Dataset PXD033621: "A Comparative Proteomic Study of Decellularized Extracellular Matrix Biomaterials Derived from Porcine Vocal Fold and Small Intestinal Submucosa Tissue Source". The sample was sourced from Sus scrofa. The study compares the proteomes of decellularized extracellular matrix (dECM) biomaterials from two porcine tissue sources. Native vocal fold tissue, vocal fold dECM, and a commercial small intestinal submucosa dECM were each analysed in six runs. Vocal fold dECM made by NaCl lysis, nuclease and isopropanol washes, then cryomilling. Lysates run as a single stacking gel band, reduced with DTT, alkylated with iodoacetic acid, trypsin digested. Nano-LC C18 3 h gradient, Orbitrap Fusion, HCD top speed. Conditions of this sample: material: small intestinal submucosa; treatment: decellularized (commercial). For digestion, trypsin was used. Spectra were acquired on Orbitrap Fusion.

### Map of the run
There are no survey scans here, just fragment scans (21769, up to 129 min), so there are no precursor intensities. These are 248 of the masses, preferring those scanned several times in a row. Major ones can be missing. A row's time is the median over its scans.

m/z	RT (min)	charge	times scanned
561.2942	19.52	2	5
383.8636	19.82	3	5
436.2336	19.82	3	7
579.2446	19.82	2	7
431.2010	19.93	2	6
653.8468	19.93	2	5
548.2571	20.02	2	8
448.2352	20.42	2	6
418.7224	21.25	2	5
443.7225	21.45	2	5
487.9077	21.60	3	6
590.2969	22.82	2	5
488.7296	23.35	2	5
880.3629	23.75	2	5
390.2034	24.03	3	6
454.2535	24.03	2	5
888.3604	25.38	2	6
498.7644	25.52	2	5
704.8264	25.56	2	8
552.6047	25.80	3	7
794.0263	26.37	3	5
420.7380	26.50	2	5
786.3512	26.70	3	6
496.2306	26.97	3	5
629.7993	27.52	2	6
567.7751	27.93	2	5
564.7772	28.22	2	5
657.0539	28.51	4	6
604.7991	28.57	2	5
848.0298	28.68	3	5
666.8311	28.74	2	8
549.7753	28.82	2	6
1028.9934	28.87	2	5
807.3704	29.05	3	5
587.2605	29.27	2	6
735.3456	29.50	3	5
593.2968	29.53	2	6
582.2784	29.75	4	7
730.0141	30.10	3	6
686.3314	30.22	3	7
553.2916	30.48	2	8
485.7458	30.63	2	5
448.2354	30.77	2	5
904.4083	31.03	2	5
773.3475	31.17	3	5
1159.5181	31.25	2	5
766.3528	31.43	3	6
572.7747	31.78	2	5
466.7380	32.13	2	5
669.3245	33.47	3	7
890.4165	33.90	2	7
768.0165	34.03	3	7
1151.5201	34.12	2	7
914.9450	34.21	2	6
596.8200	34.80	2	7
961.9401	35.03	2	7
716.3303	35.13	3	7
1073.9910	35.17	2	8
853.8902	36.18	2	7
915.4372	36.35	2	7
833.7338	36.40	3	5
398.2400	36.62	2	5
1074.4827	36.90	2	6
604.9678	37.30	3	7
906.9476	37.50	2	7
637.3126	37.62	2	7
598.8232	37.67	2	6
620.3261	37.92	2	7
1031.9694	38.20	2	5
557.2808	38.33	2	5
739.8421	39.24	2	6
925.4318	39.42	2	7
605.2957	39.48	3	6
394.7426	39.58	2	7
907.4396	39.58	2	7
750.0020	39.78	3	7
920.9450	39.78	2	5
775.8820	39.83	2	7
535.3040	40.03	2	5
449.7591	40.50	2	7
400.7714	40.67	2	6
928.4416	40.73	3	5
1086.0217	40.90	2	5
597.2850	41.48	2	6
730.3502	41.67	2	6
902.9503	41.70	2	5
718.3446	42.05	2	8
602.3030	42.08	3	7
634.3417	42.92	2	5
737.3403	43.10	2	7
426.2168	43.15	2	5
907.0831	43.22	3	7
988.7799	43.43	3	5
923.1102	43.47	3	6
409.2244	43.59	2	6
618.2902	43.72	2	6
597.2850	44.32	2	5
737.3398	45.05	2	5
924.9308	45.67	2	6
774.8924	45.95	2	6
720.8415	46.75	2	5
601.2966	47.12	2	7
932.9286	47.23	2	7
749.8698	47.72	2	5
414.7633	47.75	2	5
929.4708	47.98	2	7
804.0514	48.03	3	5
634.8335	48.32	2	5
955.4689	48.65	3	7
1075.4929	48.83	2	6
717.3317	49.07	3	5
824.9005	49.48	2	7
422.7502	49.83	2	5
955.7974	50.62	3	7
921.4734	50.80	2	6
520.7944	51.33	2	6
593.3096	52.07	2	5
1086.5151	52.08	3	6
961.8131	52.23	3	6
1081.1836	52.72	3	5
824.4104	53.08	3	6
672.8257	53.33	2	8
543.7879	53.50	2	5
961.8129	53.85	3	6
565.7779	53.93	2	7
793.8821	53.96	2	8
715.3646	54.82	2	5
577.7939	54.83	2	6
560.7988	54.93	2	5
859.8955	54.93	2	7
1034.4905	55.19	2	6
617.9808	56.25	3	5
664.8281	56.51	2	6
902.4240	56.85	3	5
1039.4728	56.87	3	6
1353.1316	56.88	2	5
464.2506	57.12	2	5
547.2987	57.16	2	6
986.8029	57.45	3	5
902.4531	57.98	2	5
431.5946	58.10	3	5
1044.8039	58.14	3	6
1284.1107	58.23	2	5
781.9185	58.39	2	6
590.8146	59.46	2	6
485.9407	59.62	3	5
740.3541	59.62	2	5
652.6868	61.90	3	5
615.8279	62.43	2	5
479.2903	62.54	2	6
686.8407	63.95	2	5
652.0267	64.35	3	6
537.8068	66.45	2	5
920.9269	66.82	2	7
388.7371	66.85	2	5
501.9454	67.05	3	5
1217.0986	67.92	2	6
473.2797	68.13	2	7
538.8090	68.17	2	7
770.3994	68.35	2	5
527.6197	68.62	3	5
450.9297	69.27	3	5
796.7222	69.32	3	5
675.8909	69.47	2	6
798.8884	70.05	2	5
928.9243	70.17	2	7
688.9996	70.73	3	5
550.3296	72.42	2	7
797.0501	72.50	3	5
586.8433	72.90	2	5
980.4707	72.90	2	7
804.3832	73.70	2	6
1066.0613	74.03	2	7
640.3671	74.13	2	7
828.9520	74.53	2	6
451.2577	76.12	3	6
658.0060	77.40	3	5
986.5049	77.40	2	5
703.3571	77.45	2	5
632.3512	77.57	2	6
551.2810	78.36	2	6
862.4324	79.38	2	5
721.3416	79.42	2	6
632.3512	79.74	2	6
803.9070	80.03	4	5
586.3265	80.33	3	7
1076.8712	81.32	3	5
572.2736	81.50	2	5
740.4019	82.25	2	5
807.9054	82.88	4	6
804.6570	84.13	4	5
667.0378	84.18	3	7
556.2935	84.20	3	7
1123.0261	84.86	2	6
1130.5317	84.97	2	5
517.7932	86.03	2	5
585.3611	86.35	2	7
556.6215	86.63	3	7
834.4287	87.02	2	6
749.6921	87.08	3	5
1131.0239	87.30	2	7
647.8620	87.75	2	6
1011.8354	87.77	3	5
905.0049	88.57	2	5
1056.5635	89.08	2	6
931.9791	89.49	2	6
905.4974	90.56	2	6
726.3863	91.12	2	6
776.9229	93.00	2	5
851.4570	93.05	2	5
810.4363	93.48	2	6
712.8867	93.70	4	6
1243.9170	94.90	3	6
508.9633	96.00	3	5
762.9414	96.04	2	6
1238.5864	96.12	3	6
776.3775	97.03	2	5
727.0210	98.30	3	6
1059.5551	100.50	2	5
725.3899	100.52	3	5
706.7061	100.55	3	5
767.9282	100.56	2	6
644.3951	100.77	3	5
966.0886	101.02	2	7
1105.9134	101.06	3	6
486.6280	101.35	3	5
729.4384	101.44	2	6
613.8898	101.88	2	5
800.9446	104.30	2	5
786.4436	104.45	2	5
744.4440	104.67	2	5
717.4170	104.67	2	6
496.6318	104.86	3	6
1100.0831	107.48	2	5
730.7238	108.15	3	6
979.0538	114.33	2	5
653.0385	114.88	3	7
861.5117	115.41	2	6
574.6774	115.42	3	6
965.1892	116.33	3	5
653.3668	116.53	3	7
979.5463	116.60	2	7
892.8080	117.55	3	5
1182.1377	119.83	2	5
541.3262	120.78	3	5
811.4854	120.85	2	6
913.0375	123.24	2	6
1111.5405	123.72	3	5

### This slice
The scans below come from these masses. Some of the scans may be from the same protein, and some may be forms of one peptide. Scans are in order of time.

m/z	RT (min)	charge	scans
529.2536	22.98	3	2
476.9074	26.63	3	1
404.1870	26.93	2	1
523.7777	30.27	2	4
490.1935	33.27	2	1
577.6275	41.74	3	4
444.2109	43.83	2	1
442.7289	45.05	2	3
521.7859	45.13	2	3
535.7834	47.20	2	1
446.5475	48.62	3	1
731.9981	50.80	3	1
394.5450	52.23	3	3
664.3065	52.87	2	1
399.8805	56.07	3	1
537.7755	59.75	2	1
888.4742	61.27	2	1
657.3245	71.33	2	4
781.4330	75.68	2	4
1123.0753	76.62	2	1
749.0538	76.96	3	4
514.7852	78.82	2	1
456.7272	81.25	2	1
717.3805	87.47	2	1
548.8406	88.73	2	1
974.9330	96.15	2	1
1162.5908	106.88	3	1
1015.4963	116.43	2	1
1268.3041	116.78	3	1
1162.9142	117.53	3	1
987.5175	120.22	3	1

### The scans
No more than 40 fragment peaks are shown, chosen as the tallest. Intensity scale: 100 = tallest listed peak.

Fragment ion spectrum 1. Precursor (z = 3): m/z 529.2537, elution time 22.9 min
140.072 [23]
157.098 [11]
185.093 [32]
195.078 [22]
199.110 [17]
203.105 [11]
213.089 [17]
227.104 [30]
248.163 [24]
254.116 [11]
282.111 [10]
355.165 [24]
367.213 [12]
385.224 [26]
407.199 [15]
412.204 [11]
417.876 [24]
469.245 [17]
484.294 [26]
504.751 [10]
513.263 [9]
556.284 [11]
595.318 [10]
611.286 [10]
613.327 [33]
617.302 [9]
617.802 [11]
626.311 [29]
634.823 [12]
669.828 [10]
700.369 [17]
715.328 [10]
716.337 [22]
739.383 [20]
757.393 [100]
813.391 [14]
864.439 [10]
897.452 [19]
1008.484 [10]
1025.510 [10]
Explained peaks: y2 +TK = 248.163 | y3 +H = 385.224 | y4 +V = 484.294 | y6 +SE = 700.369 | y7 +G = 757.393 | y11++ = 634.823 | y3-H2O = 367.213 | y7-H2O = 739.383 | y8-NH3 = 897.452 | y9-NH3 = 1025.510 | y9-NH3++ = 513.263 | y11-NH3++ = 626.311 | y12-NH3++ = 669.828 | b2-H2O = 213.089 | a2 = 203.105 | SP-CO internal = 157.098 | SP internal = 185.093 | PE-CO internal = 199.110 | PE internal = 227.104 | PEQ internal = 355.165
Proposed peptide: ETSPEQR[Deamidated]GSEVHTK (confident, 99%)

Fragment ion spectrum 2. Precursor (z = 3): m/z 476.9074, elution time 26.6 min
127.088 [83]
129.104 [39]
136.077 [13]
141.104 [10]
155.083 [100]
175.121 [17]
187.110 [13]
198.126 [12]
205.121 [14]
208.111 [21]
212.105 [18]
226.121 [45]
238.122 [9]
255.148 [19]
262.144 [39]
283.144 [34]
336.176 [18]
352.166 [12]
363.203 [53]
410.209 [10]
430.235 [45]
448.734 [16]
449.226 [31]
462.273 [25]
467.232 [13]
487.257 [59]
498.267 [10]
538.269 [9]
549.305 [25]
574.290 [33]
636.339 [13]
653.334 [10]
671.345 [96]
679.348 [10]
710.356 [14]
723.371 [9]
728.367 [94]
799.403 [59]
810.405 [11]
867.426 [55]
Explained peaks: y1 +R = 175.121 | y3 +TS = 363.203 | y4 +V = 462.273 | y5 +S = 549.305 | y6 +S = 636.339 | y7 +S = 723.371 | y8 +S = 810.405 | y9 +G = 867.426 | y10++ +K = 498.267 | y14++ = 679.348
Proposed peptide: AGFGTKGSSSSVTSR (confident, 99%)

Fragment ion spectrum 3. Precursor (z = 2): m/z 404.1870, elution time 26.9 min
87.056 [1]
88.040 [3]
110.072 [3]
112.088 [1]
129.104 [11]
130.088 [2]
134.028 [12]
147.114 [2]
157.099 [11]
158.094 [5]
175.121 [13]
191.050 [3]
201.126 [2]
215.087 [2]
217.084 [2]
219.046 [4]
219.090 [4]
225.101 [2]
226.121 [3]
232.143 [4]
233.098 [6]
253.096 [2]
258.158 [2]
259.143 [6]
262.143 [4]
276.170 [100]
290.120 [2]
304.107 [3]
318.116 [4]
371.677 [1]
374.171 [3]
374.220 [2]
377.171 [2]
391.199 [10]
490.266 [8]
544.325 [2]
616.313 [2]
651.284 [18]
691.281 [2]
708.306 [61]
Explained peaks: y1 +R = 175.121 | y2 +T = 276.170 | y3 +D = 391.199 | y4 +V = 490.266 | y5 +C[Carboxymethyl] = 651.284 | y6 +G = 708.306 | b2 +VG = 157.099 | b3 +C[Carboxymethyl] = 318.116 | y1-NH3 = 158.094 | y2-H2O = 258.158 | y2-NH3 = 259.143 | y3-NH3 = 374.171 | y6-NH3 = 691.281 | a2 = 129.104 | a3 = 290.120 | GC[Carboxymethyl]-CO internal = 191.050 | DT internal = 217.084 | GC[Carboxymethyl] internal = 219.046 | immonium D = 88.040 | immonium R-NH3 = 112.088
Proposed peptide: VGC[Carboxymethyl]VDTR (confident, 99%)

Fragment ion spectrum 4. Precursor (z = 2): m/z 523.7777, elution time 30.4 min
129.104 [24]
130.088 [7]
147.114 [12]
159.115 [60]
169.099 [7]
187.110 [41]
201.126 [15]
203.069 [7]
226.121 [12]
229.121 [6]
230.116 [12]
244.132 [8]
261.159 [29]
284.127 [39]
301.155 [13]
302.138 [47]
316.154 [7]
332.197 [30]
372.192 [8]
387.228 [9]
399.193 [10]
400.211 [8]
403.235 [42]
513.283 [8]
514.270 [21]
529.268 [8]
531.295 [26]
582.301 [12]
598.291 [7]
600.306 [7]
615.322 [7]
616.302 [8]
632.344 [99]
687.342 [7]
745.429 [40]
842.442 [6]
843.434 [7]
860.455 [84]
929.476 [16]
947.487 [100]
Explained peaks: y1 +K = 147.114 | y2 +N = 261.159 | y3 +A = 332.197 | y4 +A = 403.235 | y5 +Q = 531.295 | y6 +T = 632.344 | y7 +L = 745.429 | y8 +D = 860.455 | y9 +S = 947.487 | b2 +VS = 187.110 | b3 +D = 302.138 | y1-H2O = 129.104 | y1-NH3 = 130.088 | y2-NH3 = 244.132 | y5-NH3 = 514.270 | y6-NH3 = 615.322 | y8-H2O = 842.442 | y8-NH3 = 843.434 | y9-H2O = 929.476 | b2-H2O = 169.099 | b3-H2O = 284.127 | a2 = 159.115 | DL-CO internal = 201.126 | SD internal = 203.069 | DL internal = 229.121 | TQ internal = 230.116 | TQA internal = 301.155 | SDL internal = 316.154 | TQAA internal = 372.192
Proposed peptide: VSDLTQAANK (confident, 99%)

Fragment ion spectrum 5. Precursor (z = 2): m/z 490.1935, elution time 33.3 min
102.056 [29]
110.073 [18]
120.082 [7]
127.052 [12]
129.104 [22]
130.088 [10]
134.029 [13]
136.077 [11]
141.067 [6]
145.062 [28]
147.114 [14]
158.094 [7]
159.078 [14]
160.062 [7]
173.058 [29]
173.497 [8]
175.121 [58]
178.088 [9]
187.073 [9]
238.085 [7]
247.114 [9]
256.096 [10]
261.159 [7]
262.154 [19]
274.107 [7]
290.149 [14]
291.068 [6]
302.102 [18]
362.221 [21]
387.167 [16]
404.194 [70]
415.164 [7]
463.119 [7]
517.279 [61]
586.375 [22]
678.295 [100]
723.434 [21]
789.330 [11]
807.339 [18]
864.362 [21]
Explained peaks: y1 +R = 175.121 | y2 +D = 290.149 | y3 +N = 404.194 | y4 +I = 517.279 | y5 +C[Carboxymethyl] = 678.295 | y6 +E = 807.339 | y7 +G = 864.362 | b2 +N[Deamidated]G = 173.058 | b3 +E = 302.102 | b4 +C[Carboxymethyl] = 463.119 | y1-NH3 = 158.094 | y3-NH3 = 387.167 | y6-H2O = 789.330 | a2 = 145.062 | a3 = 274.107 | GE-CO internal = 159.078 | GE internal = 187.073 | EC[Carboxymethyl] internal = 291.068 | immonium E = 102.056
Proposed peptide: N[Deamidated]GEC[Carboxymethyl]INDR (confident, 99%)

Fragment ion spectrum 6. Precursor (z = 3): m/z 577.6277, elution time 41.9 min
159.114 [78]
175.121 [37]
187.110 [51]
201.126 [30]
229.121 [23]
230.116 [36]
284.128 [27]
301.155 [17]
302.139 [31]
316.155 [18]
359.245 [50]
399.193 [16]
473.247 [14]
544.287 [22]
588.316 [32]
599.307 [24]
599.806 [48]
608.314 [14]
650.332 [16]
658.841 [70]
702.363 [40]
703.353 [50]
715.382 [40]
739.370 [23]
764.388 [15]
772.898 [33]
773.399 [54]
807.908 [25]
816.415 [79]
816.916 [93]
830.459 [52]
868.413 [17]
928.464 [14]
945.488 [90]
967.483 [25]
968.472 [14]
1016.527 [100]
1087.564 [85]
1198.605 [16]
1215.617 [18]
Compared with scan 4, this peptide measures about 684.32 Da heavier. The peaks in common include that scan's b2 and b3. Shifted by that mass: scan 4's y2 to 945.488 (y8 here), y3 to 1016.527 (y9 here), y4 to 1087.564 (y10 here), y5 to 1215.617 (y11 here).
Explained peaks: y1 +R = 175.121 | y3 +AL = 359.245 | y5 +ND = 588.316 | y6 +N = 702.363 | y7 +K = 830.459 | y8 +N[Deamidated] = 945.488 | y8++ = 473.247 | y9 +A = 1016.527 | y10 +A = 1087.564 | y10++ = 544.287 | y11 +Q = 1215.617 | y11++ = 608.314 | y12++ +T = 658.841 | y13++ +L = 715.382 | y14++ +D = 772.898 | y15++ +S = 816.415 | b2 +VS = 187.110 | b3 +D = 302.139 | y8-NH3 = 928.464 | y11-NH3 = 1198.605 | y11-H2O++ = 599.307 | y11-NH3++ = 599.806 | y12-NH3++ = 650.332 | y14-NH3++ = 764.388 | y15-NH3++ = 807.908 | b3-H2O = 284.128 | a2 = 159.114 | DL-CO internal = 201.126 | DL internal = 229.121 | TQ internal = 230.116 | TQA internal = 301.155 | SDL internal = 316.155 | y14++ isotope = 773.399 | y15++ isotope = 816.916
Proposed peptide: VSDLTQAAN[Deamidated]KNNDALR (probable, 95%)

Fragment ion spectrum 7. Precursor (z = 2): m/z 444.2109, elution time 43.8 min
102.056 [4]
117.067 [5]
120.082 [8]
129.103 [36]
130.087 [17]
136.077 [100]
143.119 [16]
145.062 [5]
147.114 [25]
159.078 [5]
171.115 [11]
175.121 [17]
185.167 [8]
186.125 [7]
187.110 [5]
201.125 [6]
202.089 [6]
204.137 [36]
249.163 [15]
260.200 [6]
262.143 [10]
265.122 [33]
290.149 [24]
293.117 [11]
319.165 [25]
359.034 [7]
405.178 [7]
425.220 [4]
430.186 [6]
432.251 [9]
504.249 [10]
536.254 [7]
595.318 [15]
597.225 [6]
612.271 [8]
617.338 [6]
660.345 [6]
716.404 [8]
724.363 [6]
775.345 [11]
Explained peaks: y1 +K = 147.114 | y2 +G = 204.137 | y3 +D = 319.165 | y4 +L = 432.251 | y5 +Y = 595.318 | y6 +E = 724.363 | b2 +YE = 293.117 | y1-H2O = 129.103 | y1-NH3 = 130.087 | y2-H2O = 186.125 | y2-NH3 = 187.110 | a2 = 265.122 | immonium E = 102.056 | immonium Y = 136.077
Proposed peptide: YEYLDGK (confident, 99%)

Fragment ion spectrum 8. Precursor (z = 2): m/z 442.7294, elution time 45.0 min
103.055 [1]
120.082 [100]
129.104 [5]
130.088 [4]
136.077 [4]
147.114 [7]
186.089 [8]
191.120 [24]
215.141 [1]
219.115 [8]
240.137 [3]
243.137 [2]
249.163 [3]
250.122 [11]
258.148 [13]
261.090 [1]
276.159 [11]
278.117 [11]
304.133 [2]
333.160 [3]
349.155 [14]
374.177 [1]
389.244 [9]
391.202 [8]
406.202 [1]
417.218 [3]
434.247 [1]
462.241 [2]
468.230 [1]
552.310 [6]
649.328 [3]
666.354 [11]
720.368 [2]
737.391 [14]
Explained peaks: y1 +K = 147.114 | y2 +E = 276.159 | y3 +I = 389.244 | y4 +Y = 552.310 | y5 +N = 666.354 | y6 +A = 737.391 | b2 +FA = 219.115 | b3 +N = 333.160 | y1-H2O = 129.104 | y1-NH3 = 130.088 | y2-H2O = 258.148 | y5-NH3 = 649.328 | y6-NH3 = 720.368 | a2 = 191.120 | AN internal = 186.089 | IE-CO internal = 215.141 | IE internal = 243.137 | NY-CO internal = 250.122 | NY internal = 278.117 | ANY internal = 349.155 | NYI internal = 391.202 | YIE internal = 406.202 | ANYI internal = 462.241 | immonium F = 120.082 | immonium Y = 136.077
Proposed peptide: FANYIEK (confident, 99%)

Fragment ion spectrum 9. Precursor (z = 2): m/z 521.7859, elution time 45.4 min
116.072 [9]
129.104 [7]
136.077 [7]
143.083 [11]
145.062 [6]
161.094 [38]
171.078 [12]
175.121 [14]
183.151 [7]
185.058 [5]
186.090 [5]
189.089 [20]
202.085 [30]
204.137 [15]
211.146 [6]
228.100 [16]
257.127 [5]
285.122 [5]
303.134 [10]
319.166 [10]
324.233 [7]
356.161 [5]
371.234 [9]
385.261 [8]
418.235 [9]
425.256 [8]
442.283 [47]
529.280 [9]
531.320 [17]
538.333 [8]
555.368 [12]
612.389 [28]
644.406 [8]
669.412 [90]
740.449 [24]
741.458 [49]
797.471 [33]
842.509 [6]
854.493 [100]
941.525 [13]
Explained peaks: y1 +R = 175.121 | y3 +PL = 385.261 | y4 +G = 442.283 | y5 +L = 555.368 | y6 +G = 612.389 | y7 +G = 669.412 | y8 +A = 740.449 | y9 +G = 797.471 | y10 +G = 854.493 | y11 +S = 941.525 | b2 +TS = 189.089 | b4 +GG = 303.134 | y4-NH3 = 425.256 | b2-H2O = 171.078 | b3-H2O = 228.100 | b4-H2O = 285.122 | b5-H2O = 356.161 | a2 = 161.094 | SG internal = 145.062 | PL-CO internal = 183.151 | GGA internal = 186.090 | SGG internal = 202.085 | PL internal = 211.146
Proposed peptide: TSGGAGGLGPLR (confident, 99%)

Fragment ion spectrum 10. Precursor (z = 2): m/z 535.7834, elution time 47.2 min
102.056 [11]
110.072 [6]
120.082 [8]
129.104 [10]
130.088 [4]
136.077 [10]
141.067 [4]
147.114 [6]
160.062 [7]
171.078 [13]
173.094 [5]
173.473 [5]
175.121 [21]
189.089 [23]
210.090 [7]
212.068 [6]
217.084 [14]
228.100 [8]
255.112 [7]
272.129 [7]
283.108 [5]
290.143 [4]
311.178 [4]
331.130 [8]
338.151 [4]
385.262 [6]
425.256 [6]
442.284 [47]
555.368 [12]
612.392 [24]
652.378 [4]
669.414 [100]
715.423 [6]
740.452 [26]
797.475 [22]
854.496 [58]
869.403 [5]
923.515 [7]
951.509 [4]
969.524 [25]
Relative to scan 9, the neutral mass is about 28.00 Da heavier. Shared peaks include that scan's y3, y4, y5, y6, y7, y8, y9 and y10. Moved by the same mass: that scan's b2 to 217.084, b4 to 331.130, y11 to 969.524.
Explained peaks: y1 +R = 175.121 | y3 +PL = 385.262 | y4 +G = 442.284 | y5 +L = 555.368 | y6 +G = 612.392 | y7 +G = 669.414 | y8 +A = 740.452 | y9 +G = 797.475 | y10 +G = 854.496 | y11 +S[Formyl] = 969.524 | b2 +TS[Formyl] = 217.084 | b4 +GG = 331.130 | y4-NH3 = 425.256 | y11-H2O = 951.509 | a2 = 189.089
Proposed peptide: TS[Formyl]GGAGGLGPLR (probable, 85%); something unlisted (unlikely, 15%)

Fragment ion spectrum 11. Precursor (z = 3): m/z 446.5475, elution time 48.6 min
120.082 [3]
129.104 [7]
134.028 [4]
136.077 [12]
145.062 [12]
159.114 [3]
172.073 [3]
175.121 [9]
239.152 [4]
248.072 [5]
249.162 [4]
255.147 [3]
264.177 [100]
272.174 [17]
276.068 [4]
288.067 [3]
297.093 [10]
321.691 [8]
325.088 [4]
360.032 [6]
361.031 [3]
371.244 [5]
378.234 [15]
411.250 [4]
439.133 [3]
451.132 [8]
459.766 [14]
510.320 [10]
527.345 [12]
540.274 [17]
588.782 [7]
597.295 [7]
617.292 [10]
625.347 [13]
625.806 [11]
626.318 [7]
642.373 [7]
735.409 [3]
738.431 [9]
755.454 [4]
Explained peaks: y1 +R = 175.121 | y2 +P = 272.174 | y4 +VR = 527.345 | y4++ = 264.177 | y5 +D = 642.373 | y5++ = 321.691 | y6 +L = 755.454 | y6++ = 378.234 | y7++ +Y = 459.766 | y8++ +C[Carboxymethyl] = 540.274 | y9++ +N = 597.295 | y10++ +G = 625.806 | b2 +SG = 145.062 | y2-NH3 = 255.147 | y3-NH3 = 411.250 | y4-NH3 = 510.320 | y5-NH3 = 625.347 | y6-NH3 = 738.431 | y9-NH3++ = 588.782 | y10-NH3++ = 617.292 | GN internal = 172.073 | NC[Carboxymethyl]-CO internal = 248.072 | NC[Carboxymethyl] internal = 276.068 | C[Carboxymethyl]Y-CO internal = 297.093 | C[Carboxymethyl]Y internal = 325.088 | NC[Carboxymethyl]Y internal = 439.133 | immonium Y = 136.077
Proposed peptide: SGNC[Carboxymethyl]YLDVRPR (confident, 99%)

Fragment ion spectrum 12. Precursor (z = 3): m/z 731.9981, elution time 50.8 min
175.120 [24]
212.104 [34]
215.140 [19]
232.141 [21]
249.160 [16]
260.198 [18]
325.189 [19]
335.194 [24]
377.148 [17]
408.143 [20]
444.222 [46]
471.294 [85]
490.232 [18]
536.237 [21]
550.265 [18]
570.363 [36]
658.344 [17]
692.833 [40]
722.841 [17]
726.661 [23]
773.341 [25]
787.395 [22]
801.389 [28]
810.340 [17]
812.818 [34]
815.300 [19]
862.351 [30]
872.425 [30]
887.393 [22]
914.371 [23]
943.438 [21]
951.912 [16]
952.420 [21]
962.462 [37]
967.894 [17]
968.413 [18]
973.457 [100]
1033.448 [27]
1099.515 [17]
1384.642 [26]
Explained peaks: y2 +IK = 260.198 | y4 +PN = 471.294 | y5 +V = 570.363 | y8 +NM[Dioxidation]D = 962.462 | y9 +H = 1099.515 | y9++ = 550.265 | y12 +PST = 1384.642 | y12++ = 692.833 | y13++ +C[Carboxymethyl] = 773.341 | y15++ +DI = 887.393 | y16++ +E = 951.912 | y17++ +Y = 1033.448 | b4 = 536.237 | b6 +IC[Carboxymethyl] = 810.340 | b13++ = 812.818 | b14++ +V = 862.351 | b16++ +PN = 967.894 | PN internal = 212.104 | PNI internal = 325.189 | YED internal = 408.143 | y16++ isotope = 952.420
Proposed peptide: KYEDIC[Carboxymethyl]PSTHNM[Dioxidation]DVPNIK (probable, 85%); something unlisted (unlikely, 15%)

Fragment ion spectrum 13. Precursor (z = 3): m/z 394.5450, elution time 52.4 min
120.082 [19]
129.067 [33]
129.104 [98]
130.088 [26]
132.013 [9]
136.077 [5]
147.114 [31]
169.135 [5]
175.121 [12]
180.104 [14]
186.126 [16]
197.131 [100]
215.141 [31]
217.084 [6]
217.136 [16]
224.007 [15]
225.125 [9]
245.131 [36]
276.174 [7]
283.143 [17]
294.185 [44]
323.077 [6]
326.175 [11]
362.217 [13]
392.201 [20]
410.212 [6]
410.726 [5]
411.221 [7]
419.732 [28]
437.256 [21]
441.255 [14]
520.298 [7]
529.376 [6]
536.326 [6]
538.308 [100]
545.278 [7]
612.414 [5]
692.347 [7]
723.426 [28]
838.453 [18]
Explained peaks: y1 +K = 147.114 | y2 +F = 294.185 | y3 +F = 441.255 | y4 +P = 538.308 | y6 +GK = 723.426 | y6++ = 362.217 | y7 +N[Deamidated] = 838.453 | y7++ = 419.732 | y1-H2O = 129.104 | y1-NH3 = 130.088 | y2-H2O = 276.174 | y4-H2O = 520.298 | y7-NH3++ = 411.221 | b2-H2O = 225.125 | b3-H2O = 326.175 | a2 = 215.141 | GK internal = 186.126 | TN[Deamidated] internal = 217.084 | PF-CO internal = 217.136 | PF internal = 245.131 | PFF internal = 392.201 | immonium F = 120.082
Proposed peptide: EITN[Deamidated]GKPFFK (confident, 99%)

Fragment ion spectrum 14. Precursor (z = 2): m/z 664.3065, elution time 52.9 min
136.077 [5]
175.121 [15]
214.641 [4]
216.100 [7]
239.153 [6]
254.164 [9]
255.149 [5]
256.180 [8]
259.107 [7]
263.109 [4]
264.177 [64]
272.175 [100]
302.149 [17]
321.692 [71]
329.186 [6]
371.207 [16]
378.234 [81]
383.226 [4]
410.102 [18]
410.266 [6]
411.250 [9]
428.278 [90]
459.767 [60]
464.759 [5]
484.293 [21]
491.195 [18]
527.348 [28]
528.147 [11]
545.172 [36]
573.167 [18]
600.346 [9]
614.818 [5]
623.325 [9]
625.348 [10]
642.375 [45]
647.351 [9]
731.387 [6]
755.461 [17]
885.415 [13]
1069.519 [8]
Compared with scan 11, the neutral mass is about 10.02 Da lighter. Recurring here: scan 11's y1, y2, y4, y5, y5++, y6, y6++ and y7++.
Explained peaks: y1 +R = 175.121 | y2 +P = 272.175 | y3 +R = 428.278 | y4 +V = 527.348 | y5 +D = 642.375 | y5++ = 321.692 | y6 +L = 755.461 | y6++ = 378.234 | y7++ +Y = 459.767 | y8 +C[Trioxidation] = 1069.519 | b3 +SGN = 259.107 | b4 +C[Trioxidation] = 410.102 | b5 +Y = 573.167 | y2-H2O = 254.164 | y2-NH3 = 255.149 | y3-H2O = 410.266 | y3-NH3 = 411.250 | y5-NH3 = 625.348 | a5 = 545.172 | VR internal = 256.180 | DVR internal = 371.207 | LDVR internal = 484.293 | immonium Y = 136.077
Proposed peptide: SGNC[Trioxidation]YLDVRPR (probable, 90%)

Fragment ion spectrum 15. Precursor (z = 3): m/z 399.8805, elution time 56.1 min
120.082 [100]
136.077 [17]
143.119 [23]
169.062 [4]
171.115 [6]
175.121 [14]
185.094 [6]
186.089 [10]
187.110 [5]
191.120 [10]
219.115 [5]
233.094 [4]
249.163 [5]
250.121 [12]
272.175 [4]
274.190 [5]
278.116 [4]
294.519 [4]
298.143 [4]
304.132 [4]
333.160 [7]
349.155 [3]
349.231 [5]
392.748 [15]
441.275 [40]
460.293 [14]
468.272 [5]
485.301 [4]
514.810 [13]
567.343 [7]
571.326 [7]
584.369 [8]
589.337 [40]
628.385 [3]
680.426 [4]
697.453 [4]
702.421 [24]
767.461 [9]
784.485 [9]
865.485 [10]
Compared with scan 8, the neutral mass is about 313.18 Da heavier. The peaks in common include that scan's b2 and b3. Shifted by that mass: scan 8's y1 to 460.293 (y3 here), y2 to 589.337 (y4 here), y3 to 702.421 (y5 here), y4 to 865.485 (y6 here).
Explained peaks: y1 +R = 175.121 | y2 +V = 274.190 | y3 +K[Carboxymethyl] = 460.293 | y4 +E = 589.337 | y5 +I = 702.421 | y6 +Y = 865.485 | b2 +FA = 219.115 | b3 +N = 333.160 | y4-H2O = 571.326 | a2 = 191.120 | AN internal = 186.089 | NY-CO internal = 250.121 | NY internal = 278.116 | ANY internal = 349.155 | immonium F = 120.082 | immonium Y = 136.077
Proposed peptide: FANYIEK[Carboxymethyl]VR (likely, 75%); something unlisted (unlikely, 25%)

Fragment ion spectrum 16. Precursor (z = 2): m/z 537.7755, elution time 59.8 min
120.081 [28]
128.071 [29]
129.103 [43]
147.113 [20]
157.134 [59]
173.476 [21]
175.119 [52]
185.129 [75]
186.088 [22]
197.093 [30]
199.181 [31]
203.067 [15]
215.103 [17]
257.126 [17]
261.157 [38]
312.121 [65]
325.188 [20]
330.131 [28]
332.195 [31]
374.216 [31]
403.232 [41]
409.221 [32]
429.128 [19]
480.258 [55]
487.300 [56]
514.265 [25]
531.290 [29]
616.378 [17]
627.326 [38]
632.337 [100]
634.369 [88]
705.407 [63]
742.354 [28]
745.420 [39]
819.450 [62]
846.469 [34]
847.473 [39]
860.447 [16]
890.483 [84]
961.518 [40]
Relative to scan 4, the neutral mass is about 28.00 Da heavier. Shared peaks include scan 4's y1, y2, y3, y4, y5, y6, y7 and y8. Shifted by that mass: scan 4's b2 to 215.103, b3 to 330.131.
Explained peaks: y1 +K = 147.113 | y2 +N = 261.157 | y3 +A = 332.195 | y4 +A = 403.232 | y5 +Q = 531.290 | y6 +T = 632.337 | y7 +L = 745.420 | y8 +D = 860.447 | b1 +[Formyl]-V = 128.071 | b2 +S = 215.103 | b3 +D = 330.131 | y1-H2O = 129.103 | y5-NH3 = 514.265 | b2-H2O = 197.093 | b3-H2O = 312.121 | AAN internal = 257.126
Proposed peptide: [Formyl]-VSDLTQAANK (likely, 75%); VS[Formyl]DLTQAANK (unlikely, 15%)

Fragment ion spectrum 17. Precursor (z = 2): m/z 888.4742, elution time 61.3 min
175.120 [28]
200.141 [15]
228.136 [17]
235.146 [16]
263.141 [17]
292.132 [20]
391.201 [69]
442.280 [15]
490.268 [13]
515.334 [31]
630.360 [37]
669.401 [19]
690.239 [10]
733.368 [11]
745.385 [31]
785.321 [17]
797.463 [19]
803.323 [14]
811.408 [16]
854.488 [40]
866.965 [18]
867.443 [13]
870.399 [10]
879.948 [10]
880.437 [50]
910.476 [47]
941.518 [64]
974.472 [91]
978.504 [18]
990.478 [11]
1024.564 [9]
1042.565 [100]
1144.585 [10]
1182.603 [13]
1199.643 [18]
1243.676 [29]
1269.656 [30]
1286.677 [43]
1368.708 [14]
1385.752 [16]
Against scan 9, this peptide measures about 733.38 Da heavier. Shared peaks include scan 9's y1, y4, y7, y9, y10 and y11.
Explained peaks: y1 +R = 175.120 | y4 +GPL = 442.280 | y7 +GGL = 669.401 | y9 +GA = 797.463 | y10 +G = 854.488 | y11 +S = 941.518 | y12 +T = 1042.565 | y13 +R[Deamidated] = 1199.643 | y14 +S = 1286.677 | y15 +V = 1385.752 | b2 +VY = 263.141 | b3 +Q = 391.201 | b4 +V = 490.268 | y12-H2O = 1024.564 | y13-NH3 = 1182.603 | y14-NH3 = 1269.656 | y15-NH3 = 1368.708 | a2 = 235.146 | p-NH3++ = 879.948 | QV-CO internal = 200.141 | QV internal = 228.136 | YQ internal = 292.132
Proposed peptide: VYQVSR[Deamidated]TSGGAGGLGPLR (probable, 90%)

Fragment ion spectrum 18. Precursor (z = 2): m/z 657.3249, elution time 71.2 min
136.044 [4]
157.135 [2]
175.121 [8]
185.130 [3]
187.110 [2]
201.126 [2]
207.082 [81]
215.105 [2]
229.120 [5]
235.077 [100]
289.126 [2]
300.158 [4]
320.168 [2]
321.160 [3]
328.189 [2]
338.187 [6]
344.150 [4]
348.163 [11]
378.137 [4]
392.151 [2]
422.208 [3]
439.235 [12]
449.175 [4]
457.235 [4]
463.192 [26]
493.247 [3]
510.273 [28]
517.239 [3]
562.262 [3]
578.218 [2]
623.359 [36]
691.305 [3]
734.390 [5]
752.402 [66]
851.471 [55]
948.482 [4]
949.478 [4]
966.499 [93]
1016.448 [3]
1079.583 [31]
Explained peaks: y1 +R = 175.121 | y2 +Y = 338.187 | y3 +T = 439.235 | y4 +A = 510.273 | y5 +I = 623.359 | y6 +E = 752.402 | y7 +V = 851.471 | y8 +D = 966.499 | y9 +L = 1079.583 | b2 +M[Dioxidation]A = 235.077 | b3 +L = 348.163 | b4 +D = 463.192 | b5 +V = 562.262 | b6 +E = 691.305 | y2-NH3 = 321.160 | y3-NH3 = 422.208 | y4-NH3 = 493.247 | y6-H2O = 734.390 | y8-H2O = 948.482 | y8-NH3 = 949.478 | a1 = 136.044 | a2 = 207.082 | a3 = 320.168 | AL-CO internal = 157.135 | AL internal = 185.130 | DV-CO internal = 187.110 | LD-CO internal = 201.126 | DV internal = 215.105 | LD internal = 229.120 | ALD internal = 300.158 | LDV internal = 328.189 | DVE internal = 344.150 | LDVE internal = 457.235
Proposed peptide: M[Dioxidation]ALDVEIATYR (probable, 85%); something unlisted (unlikely, 15%)

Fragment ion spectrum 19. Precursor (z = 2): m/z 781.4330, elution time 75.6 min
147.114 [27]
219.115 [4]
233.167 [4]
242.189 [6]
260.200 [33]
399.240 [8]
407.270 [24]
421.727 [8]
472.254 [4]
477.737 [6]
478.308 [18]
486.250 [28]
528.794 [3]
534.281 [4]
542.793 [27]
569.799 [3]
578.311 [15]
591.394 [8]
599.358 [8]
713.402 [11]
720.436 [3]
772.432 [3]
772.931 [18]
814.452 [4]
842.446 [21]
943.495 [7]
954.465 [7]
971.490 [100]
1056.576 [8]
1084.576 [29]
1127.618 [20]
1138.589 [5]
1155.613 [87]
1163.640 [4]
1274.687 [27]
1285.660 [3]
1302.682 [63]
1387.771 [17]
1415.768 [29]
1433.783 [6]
Explained peaks: y1 +K = 147.114 | y2 +L = 260.200 | y3 +F = 407.270 | y4 +A = 478.308 | y5 +I = 591.394 | y6 +E = 720.436 | y10 = 1163.640 | b3 +RIE = 399.240 | b5 +SL = 599.358 | b6 +N = 713.402 | b7 +E = 842.446 | b7++ = 421.727 | b8 +E = 971.490 | b8++ = 486.250 | b9 +I = 1084.576 | b9++ = 542.793 | b10 +A = 1155.613 | b10++ = 578.311 | b11 +F = 1302.682 | b12 +L = 1415.768 | y2-H2O = 242.189 | y11-H2O = 1274.687 | y12-H2O = 1387.771 | b8-NH3 = 954.465 | b8-NH3++ = 477.737 | b9-NH3++ = 534.281 | b10-NH3 = 1138.589 | b10-NH3++ = 569.799 | b11-NH3 = 1285.660 | a7 = 814.452 | a8 = 943.495 | a9 = 1056.576 | a10 = 1127.618 | p-H2O++ = 772.432 | p-NH3++ = 772.931 | AF internal = 219.115
Proposed peptide: RIESLNEEIAFLK (confident, 99%)

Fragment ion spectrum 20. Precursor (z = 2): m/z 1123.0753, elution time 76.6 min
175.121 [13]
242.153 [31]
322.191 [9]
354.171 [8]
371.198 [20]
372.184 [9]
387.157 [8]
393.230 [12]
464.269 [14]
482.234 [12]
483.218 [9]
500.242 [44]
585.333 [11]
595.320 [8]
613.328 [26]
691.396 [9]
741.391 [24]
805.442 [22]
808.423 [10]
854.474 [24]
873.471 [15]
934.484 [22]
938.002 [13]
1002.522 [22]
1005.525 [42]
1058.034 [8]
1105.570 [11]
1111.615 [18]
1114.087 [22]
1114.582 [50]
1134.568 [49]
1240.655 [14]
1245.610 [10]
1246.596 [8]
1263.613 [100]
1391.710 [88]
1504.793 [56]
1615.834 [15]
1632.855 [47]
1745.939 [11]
Explained peaks: y1 +R = 175.121 | y2 +F = 322.191 | y3 +A = 393.230 | y4 +A = 464.269 | y6 +NL = 691.396 | y7 +N = 805.442 | y8 +E = 934.484 | y9 +A = 1005.525 | y10 +E = 1134.568 | y11 +E = 1263.613 | y12 +K = 1391.710 | y13 +L = 1504.793 | y14 +Q = 1632.855 | y15 +I = 1745.939 | y15++ = 873.471 | y16++ +E = 938.002 | y17++ +E = 1002.522 | b2 +LQ = 242.153 | b3 +E = 371.198 | b4 +E = 500.242 | b5 +I = 613.328 | b6 +Q = 741.391 | b7 +L = 854.474 | b9 +KE = 1111.615 | b10 +E = 1240.655 | y11-H2O = 1245.610 | y11-NH3 = 1246.596 | y14-NH3 = 1615.834 | y14-NH3++ = 808.423 | y18-NH3++ = 1058.034 | b3-NH3 = 354.171 | b4-H2O = 482.234 | b4-NH3 = 483.218 | b5-H2O = 595.320 | a5 = 585.333 | p-H2O++ = 1114.087 | p-NH3++ = 1114.582 | EEI internal = 372.184 | QEE internal = 387.157
Proposed peptide: LQEEIQLKEEAENNLAAFR (confident, 99%)

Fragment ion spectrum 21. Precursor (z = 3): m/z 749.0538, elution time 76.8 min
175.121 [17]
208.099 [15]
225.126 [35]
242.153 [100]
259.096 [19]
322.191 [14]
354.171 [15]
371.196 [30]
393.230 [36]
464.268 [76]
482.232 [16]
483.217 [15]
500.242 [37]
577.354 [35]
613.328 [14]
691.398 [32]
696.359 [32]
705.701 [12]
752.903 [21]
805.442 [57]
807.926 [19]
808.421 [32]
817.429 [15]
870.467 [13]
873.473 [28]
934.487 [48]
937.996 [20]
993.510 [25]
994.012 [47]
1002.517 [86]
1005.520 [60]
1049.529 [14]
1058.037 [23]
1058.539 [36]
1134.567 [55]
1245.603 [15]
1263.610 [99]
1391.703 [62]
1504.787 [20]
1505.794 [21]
The same neutral mass as scan 20, at another charge and at about the same time. Recurring here: that scan's y9, y10, y11, y12, y13, y15++, y16++ and y17++.
Explained peaks: y1 +R = 175.121 | y2 +F = 322.191 | y3 +A = 393.230 | y4 +A = 464.268 | y5 +L = 577.354 | y6 +N = 691.398 | y7 +N = 805.442 | y8 +E = 934.487 | y9 +A = 1005.520 | y10 +E = 1134.567 | y11 +E = 1263.610 | y12 +K = 1391.703 | y12++ = 696.359 | y13 +L = 1504.787 | y13++ = 752.903 | y15++ +IQ = 873.473 | y16++ +E = 937.996 | y17++ +E = 1002.517 | b2 +LQ = 242.153 | b3 +E = 371.196 | b4 +E = 500.242 | b5 +I = 613.328 | y11-H2O = 1245.603 | y14-H2O++ = 807.926 | y14-NH3++ = 808.421 | y17-H2O++ = 993.510 | y17-NH3++ = 994.012 | y18-NH3++ = 1058.037 | b2-NH3 = 225.126 | b3-NH3 = 354.171 | b4-H2O = 482.232 | b4-NH3 = 483.217 | EE internal = 259.096 | y18-NH3++ isotope = 1058.539 | y13 isotope = 1505.794
Proposed peptide: LQEEIQLKEEAENNLAAFR (confident, 99%)

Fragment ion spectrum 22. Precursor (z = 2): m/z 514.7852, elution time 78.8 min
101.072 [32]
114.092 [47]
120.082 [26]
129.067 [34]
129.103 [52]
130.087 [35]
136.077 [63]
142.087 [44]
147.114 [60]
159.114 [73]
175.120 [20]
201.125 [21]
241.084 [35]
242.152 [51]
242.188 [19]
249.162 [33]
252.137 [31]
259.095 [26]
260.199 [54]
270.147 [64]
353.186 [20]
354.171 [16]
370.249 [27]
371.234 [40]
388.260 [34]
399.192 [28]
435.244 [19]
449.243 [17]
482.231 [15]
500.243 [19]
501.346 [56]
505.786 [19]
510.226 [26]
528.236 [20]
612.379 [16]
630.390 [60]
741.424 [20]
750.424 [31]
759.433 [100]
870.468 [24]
Explained peaks: y1 +K = 147.114 | y2 +L = 260.199 | y3 +Q = 388.260 | y4 +I = 501.346 | y5 +E = 630.390 | y6 +E = 759.433 | b1 +[Formyl]-L = 142.087 | b2 +Q = 270.147 | b3 +E = 399.192 | b4 +E = 528.236 | y1-H2O = 129.103 | y1-NH3 = 130.087 | y2-H2O = 242.188 | y3-H2O = 370.249 | y3-NH3 = 371.234 | y5-H2O = 612.379 | y6-H2O = 741.424 | y7-NH3 = 870.468 | y7-H2O++ = 435.244 | b2-H2O = 252.137 | b4-H2O = 510.226 | a1 = 114.092 | a2 = 242.152 | a4 = 500.243 | p-H2O++ = 505.786 | EE-H2O internal = 241.084 | EE internal = 259.095 | immonium Q = 101.072
Proposed peptide: [Formyl]-LQEEIQLK (probable, 90%)

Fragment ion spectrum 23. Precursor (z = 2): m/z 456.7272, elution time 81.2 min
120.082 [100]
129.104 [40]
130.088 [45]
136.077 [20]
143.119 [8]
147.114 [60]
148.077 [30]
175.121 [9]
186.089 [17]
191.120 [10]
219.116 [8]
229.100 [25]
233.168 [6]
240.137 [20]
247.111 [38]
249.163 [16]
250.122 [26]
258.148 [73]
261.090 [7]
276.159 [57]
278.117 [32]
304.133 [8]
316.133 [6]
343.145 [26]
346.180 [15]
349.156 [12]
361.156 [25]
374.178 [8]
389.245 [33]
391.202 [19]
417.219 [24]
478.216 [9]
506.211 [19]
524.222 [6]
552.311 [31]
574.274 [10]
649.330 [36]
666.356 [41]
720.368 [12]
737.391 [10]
Against scan 8, the neutral mass is about 28.00 Da heavier. The peaks in common include that scan's y1, y2, y3, y4, y5 and y6. Moved by the same mass: scan 8's b2 to 247.111, b3 to 361.156.
Explained peaks: y1 +K = 147.114 | y2 +E = 276.159 | y3 +I = 389.245 | y4 +Y = 552.311 | y5 +N = 666.356 | y6 +A = 737.391 | b2 +[Formyl]-FA = 247.111 | b3 +N = 361.156 | b4 +Y = 524.222 | y1-H2O = 129.104 | y1-NH3 = 130.088 | y2-H2O = 258.148 | y5-NH3 = 649.330 | y6-NH3 = 720.368 | b2-H2O = 229.100 | b3-H2O = 343.145 | b4-H2O = 506.211 | a1 = 148.077 | a2 = 219.116 | AN internal = 186.089 | NY-CO internal = 250.122 | NY internal = 278.117 | ANY internal = 349.156 | NYI internal = 391.202 | immonium F = 120.082 | immonium Y = 136.077
Proposed peptide: [Formyl]-FANYIEK (probable, 85%); something unlisted (unlikely, 15%)

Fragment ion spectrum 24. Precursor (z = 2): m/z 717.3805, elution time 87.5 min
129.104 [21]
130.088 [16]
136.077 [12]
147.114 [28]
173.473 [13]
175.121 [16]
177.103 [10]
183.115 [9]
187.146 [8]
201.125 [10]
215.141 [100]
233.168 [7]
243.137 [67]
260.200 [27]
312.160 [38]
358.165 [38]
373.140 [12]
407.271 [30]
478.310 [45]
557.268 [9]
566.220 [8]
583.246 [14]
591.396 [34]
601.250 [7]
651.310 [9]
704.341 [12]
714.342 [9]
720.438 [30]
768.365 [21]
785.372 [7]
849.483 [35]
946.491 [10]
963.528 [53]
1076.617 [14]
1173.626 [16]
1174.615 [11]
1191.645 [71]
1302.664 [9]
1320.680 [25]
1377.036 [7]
Relative to scan 19, the neutral mass is about 128.11 Da lighter. Recurring here: scan 19's y1, y2, y3, y4, y5 and y6. Moved by the same mass: scan 19's b7 to 714.342 (b6 here).
Explained peaks: y1 +K = 147.114 | y2 +L = 260.200 | y3 +F = 407.271 | y4 +A = 478.310 | y5 +I = 591.396 | y6 +E = 720.438 | y7 +E = 849.483 | y8 +N = 963.528 | y9 +L = 1076.617 | y10 +S[Formyl] = 1191.645 | y11 +E = 1320.680 | b2 +IE = 243.137 | b3 +S[Formyl] = 358.165 | b6 +LNE = 714.342 | y1-H2O = 129.104 | y1-NH3 = 130.088 | y8-NH3 = 946.491 | y10-H2O = 1173.626 | y10-NH3 = 1174.615 | y11-H2O = 1302.664 | a2 = 215.141 | NEE internal = 373.140
Proposed peptide: IES[Formyl]LNEEIAFLK (likely, 75%); IES[Formyl]LNEELAFLK (unlikely, 15%)

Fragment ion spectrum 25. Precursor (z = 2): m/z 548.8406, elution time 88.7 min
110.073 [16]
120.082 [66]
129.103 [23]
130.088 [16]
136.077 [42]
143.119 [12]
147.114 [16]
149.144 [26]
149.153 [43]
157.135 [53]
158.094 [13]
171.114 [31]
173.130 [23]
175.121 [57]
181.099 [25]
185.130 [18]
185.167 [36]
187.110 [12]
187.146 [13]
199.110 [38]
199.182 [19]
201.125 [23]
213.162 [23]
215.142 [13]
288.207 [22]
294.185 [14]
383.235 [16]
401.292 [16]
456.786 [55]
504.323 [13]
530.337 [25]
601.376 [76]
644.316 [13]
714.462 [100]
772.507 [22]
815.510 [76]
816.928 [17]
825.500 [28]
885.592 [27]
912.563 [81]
Explained peaks: y1 +R = 175.121 | y2 +I = 288.207 | y3 +I = 401.292 | y4 +E = 530.337 | y5 +A = 601.376 | y6 +L = 714.462 | y7 +T = 815.510 | y8 +P = 912.563 | y8++ = 456.786 | b2 +AL = 185.130 | b4 +PT = 383.235 | y1-NH3 = 158.094 | y9-H2O++ = 504.323 | a2 = 157.135 | PT-CO internal = 171.114 | PT-H2O internal = 181.099 | TL-CO internal = 187.146 | PT internal = 199.110 | TL internal = 215.142
Proposed peptide: ALPTLAEIIR (confident, 99%)

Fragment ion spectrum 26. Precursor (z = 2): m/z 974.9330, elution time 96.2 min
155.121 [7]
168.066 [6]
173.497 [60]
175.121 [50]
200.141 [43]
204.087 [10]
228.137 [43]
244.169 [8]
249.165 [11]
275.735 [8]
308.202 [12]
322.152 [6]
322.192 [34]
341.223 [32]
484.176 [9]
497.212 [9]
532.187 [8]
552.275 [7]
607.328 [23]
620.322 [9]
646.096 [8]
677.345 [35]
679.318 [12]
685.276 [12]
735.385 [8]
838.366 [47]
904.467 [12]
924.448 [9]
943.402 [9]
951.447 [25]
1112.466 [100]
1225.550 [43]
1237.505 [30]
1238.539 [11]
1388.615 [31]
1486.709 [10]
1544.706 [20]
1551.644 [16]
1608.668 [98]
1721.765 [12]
Explained peaks: y1 +R = 175.121 | y5 = 620.322 | y6 +G = 677.345 | y7 +C[Carboxymethyl] = 838.366 | y8 +I = 951.447 | y9 +C[Carboxymethyl] = 1112.466 | y10 +I = 1225.550 | y11 +Y = 1388.615 | y12 +M[Dioxidation] = 1551.644 | y13 +G = 1608.668 | y14 +I = 1721.765 | b2 +NL = 228.137 | b3 +I = 341.223 | a2 = 200.141 | IGM[Dioxidation]Y internal = 497.212
Proposed peptide: NLIGM[Dioxidation]YIC[Carboxymethyl]IC[Carboxymethyl]GPGYQR (probable, 90%)

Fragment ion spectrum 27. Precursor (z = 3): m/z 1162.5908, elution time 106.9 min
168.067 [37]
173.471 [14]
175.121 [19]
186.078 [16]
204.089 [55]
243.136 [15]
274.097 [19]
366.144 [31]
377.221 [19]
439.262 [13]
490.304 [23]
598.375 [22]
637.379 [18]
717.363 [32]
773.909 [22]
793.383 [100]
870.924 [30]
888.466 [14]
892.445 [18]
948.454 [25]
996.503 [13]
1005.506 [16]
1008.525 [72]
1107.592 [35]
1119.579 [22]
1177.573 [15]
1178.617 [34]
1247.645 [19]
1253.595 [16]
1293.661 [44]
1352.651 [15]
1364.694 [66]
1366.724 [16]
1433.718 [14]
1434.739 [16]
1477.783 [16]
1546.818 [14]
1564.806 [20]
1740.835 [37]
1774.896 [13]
Explained peaks: y1 +R = 175.121 | y3 +TT = 377.221 | y4 +L = 490.304 | y5 +F = 637.379 | y8 +NQE = 1008.525 | y9 +V = 1107.592 | y10 +A = 1178.617 | y11 +D = 1293.661 | y12 +A = 1364.694 | y13 +L = 1477.783 | y14 +S = 1564.806 | y25++ = 1352.651 | b6 = 598.375 | b11 = 1119.579 | b13 +GA = 1247.645 | b15 +GE = 1433.718 | b15++ = 717.363 | b16 +L = 1546.818 | b16++ = 773.909 | b18 +LD = 1774.896 | b20-NH3++ = 996.503 | EL internal = 243.136
Proposed peptide: LGATRVPSSSYGAGELLDFSLADAVNQEFLTTR (confident, 99%)

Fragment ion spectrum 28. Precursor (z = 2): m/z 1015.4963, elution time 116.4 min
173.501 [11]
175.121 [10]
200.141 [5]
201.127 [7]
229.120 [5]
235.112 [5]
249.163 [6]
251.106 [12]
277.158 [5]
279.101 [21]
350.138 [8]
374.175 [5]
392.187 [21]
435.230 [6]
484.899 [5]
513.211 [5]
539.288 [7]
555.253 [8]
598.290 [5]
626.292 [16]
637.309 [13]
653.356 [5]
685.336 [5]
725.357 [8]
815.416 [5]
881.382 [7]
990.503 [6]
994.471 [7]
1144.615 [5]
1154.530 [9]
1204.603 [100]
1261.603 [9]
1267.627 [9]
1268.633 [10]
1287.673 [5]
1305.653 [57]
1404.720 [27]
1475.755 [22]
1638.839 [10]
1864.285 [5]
Explained peaks: y1 +R = 175.121 | y5 = 637.309 | y7 +ED = 881.382 | y8 +L = 994.471 | y10 +PL = 1204.603 | y11 +T = 1305.653 | y12 +V = 1404.720 | y13 +A = 1475.755 | y14 +Y = 1638.839 | b2 +DY = 279.101 | b3 +I = 392.187 | b4 +Y = 555.253 | b5 +A = 626.292 | b6 +V = 725.357 | b3-H2O = 374.175 | a2 = 251.106 | VT internal = 201.127 | YA internal = 235.112 | YI-CO internal = 249.163 | YI internal = 277.158 | YAVT internal = 435.230
Proposed peptide: DYIYAVTPLLEDALM[Dioxidation]DR (probable, 85%); something unlisted (unlikely, 15%)

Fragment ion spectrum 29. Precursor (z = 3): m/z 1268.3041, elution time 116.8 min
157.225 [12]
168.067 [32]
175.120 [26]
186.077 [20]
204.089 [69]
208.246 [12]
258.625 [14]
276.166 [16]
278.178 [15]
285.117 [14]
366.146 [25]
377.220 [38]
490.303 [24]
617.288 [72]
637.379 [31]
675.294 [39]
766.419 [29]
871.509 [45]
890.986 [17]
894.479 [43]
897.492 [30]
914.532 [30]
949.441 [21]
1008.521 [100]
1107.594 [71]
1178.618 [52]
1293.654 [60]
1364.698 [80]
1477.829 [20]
Explained peaks: y1 +R = 175.120 | y2 +T = 276.166 | y3 +T = 377.220 | y4 +L = 490.303 | y5 +F = 637.379 | y6 +E = 766.419 | y7 +Q = 894.479 | y8 +N = 1008.521 | y9 +V = 1107.594 | y10 +A = 1178.618 | y11 +D = 1293.654 | y12 +A = 1364.698
Proposed peptide: ASRLGATRVPSSSYGAGELLDFSLADAVNQEFLTTR at M+3 (probable, 90%)

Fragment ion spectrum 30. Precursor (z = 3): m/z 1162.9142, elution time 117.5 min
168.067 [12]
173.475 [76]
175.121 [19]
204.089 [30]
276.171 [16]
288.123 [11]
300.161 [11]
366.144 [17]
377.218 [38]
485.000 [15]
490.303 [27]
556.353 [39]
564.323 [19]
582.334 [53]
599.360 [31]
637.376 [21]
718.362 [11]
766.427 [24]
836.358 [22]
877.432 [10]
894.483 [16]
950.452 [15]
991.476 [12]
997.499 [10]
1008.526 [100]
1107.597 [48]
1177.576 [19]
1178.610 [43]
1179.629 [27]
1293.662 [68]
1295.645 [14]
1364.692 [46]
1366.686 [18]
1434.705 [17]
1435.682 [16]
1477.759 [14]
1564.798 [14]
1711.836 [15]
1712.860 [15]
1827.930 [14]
Compared with scan 27, the neutral mass is about 0.97 Da heavier. The peaks in common include that scan's y5, y8, y9, y10, y11, y12, y13 and y14. Moved by the same mass: scan 27's b6 to 599.360, b15 to 1434.705.
Explained peaks: y1 +R = 175.121 | y2 +T = 276.171 | y3 +T = 377.218 | y4 +L = 490.303 | y5 +F = 637.376 | y6 +E = 766.427 | y7 +Q = 894.483 | y8 +N = 1008.526 | y9 +V = 1107.597 | y10 +A = 1178.610 | y11 +D = 1293.662 | y12 +A = 1364.692 | y13 +L = 1477.759 | y14 +S = 1564.798 | b6 = 599.360 | b12 = 1177.576 | b15 +AGE = 1434.705 | y8-NH3 = 991.476 | b6-NH3 = 582.334 | GEL internal = 300.161
Proposed peptide: LGATR[Deamidated]VPSSSYGAGELLDFSLADAVNQEFLTTR (probable, 90%)

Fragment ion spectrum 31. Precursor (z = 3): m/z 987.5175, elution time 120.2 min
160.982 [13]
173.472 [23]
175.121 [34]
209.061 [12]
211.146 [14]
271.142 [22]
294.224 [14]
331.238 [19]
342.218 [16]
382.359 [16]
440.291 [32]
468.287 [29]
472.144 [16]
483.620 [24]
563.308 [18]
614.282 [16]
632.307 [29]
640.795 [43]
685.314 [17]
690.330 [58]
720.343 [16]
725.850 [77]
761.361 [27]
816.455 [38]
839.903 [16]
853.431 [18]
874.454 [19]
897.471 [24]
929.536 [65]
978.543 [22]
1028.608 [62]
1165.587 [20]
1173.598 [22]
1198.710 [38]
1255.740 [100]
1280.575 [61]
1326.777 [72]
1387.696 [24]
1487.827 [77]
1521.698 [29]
Explained peaks: y3 +ALK = 331.238 | y9 = 929.536 | y10 +V = 1028.608 | y12 +GL = 1198.710 | y13 +G = 1255.740 | y14 +A = 1326.777 | b6 = 632.307 | b12 = 1280.575 | b15 +VAA = 1521.698
Proposed peptide: VAGM[Dioxidation]LQSFQGNDVAAIAGGLVDAEALVALK (unlikely, 35%); something unlisted (likely, 65%)

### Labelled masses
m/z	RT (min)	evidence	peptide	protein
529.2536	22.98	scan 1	ETSPEQR[Deamidated]GSEVHTK	DES
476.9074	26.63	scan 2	AGFGTKGSSSSVTSR	DES
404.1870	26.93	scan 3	VGC[Carboxymethyl]VDTR	FBN1
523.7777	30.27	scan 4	VSDLTQAANK	DES
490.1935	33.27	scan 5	N[Deamidated]GEC[Carboxymethyl]INDR	FBN1
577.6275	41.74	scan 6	VSDLTQAAN[Deamidated]KNNDALR	DES
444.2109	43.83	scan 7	YEYLDGK	a variant or close relative of PLG
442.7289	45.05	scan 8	FANYIEK	DES
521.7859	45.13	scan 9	TSGGAGGLGPLR	DES
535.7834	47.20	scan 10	TS[Formyl]GGAGGLGPLR	DES
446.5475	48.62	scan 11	SGNC[Carboxymethyl]YLDVRPR	FBN1
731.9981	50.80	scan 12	KYEDIC[Carboxymethyl]PSTHNM[Dioxidation]DVPNIK	EIF5A
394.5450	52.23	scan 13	EITN[Deamidated]GKPFFK	FBN1
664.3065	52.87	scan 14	SGNC[Trioxidation]YLDVRPR	FBN1
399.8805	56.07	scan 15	FANYIEK[Carboxymethyl]VR (uncertain)	DES, if the peptide is right
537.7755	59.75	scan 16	[Formyl]-VSDLTQAANK (site uncertain)	DES
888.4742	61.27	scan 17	VYQVSR[Deamidated]TSGGAGGLGPLR	DES
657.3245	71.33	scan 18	M[Dioxidation]ALDVEIATYR	DES
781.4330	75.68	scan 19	RIESLNEEIAFLK	DES
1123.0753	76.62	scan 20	LQEEIQLKEEAENNLAAFR	DES
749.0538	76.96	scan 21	LQEEIQLKEEAENNLAAFR	DES
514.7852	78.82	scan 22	[Formyl]-LQEEIQLK	DES
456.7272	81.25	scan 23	[Formyl]-FANYIEK	DES
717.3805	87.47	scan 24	IES[Formyl]LNEEIAFLK (I or L uncertain)	DES
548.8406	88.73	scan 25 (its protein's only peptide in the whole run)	ALPTLAEIIR	Tumor necrosis factor alpha-induced protein 2 (A0A4X1TTY6) (rests on one peptide)
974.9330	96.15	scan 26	NLIGM[Dioxidation]YIC[Carboxymethyl]IC[Carboxymethyl]GPGYQR	FBN1
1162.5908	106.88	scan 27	LGATRVPSSSYGAGELLDFSLADAVNQEFLTTR	DES
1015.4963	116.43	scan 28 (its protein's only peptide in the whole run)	DYIYAVTPLLEDALM[Dioxidation]DR	SF3B1 (rests on one peptide)
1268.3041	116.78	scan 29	ASRLGATRVPSSSYGAGELLDFSLADAVNQEFLTTR at M+3	DES
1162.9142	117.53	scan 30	LGATR[Deamidated]VPSSSYGAGELLDFSLADAVNQEFLTTR	DES
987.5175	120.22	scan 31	VAGM[Dioxidation]LQSFQGNDVAAIAGGLVDAEALVALK (only a guess)	NDUFS1, if the peptide is right

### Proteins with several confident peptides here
- Scans 1, 2, 4, 6, 8, 9, 10, 16, 17, 18, 19, 20, 21, 22, 23, 24, 27, 29 and 30: 14 peptides of Desmin (DES, P02540). These scans cover residues 38-106, 120-126, 195-213, 229-241, 301-316, 397-407 and 431-444 of its 471 residues. Scan 15 may belong here too.
- Scans 3, 5, 11, 13, 14 and 26: 5 peptides of Fibrillin-1 (FBN1, Q9TV36). These scans cover residues 1018-1027, 1524-1541, 2267-2282 and 2415-2422 of its 2871 residues.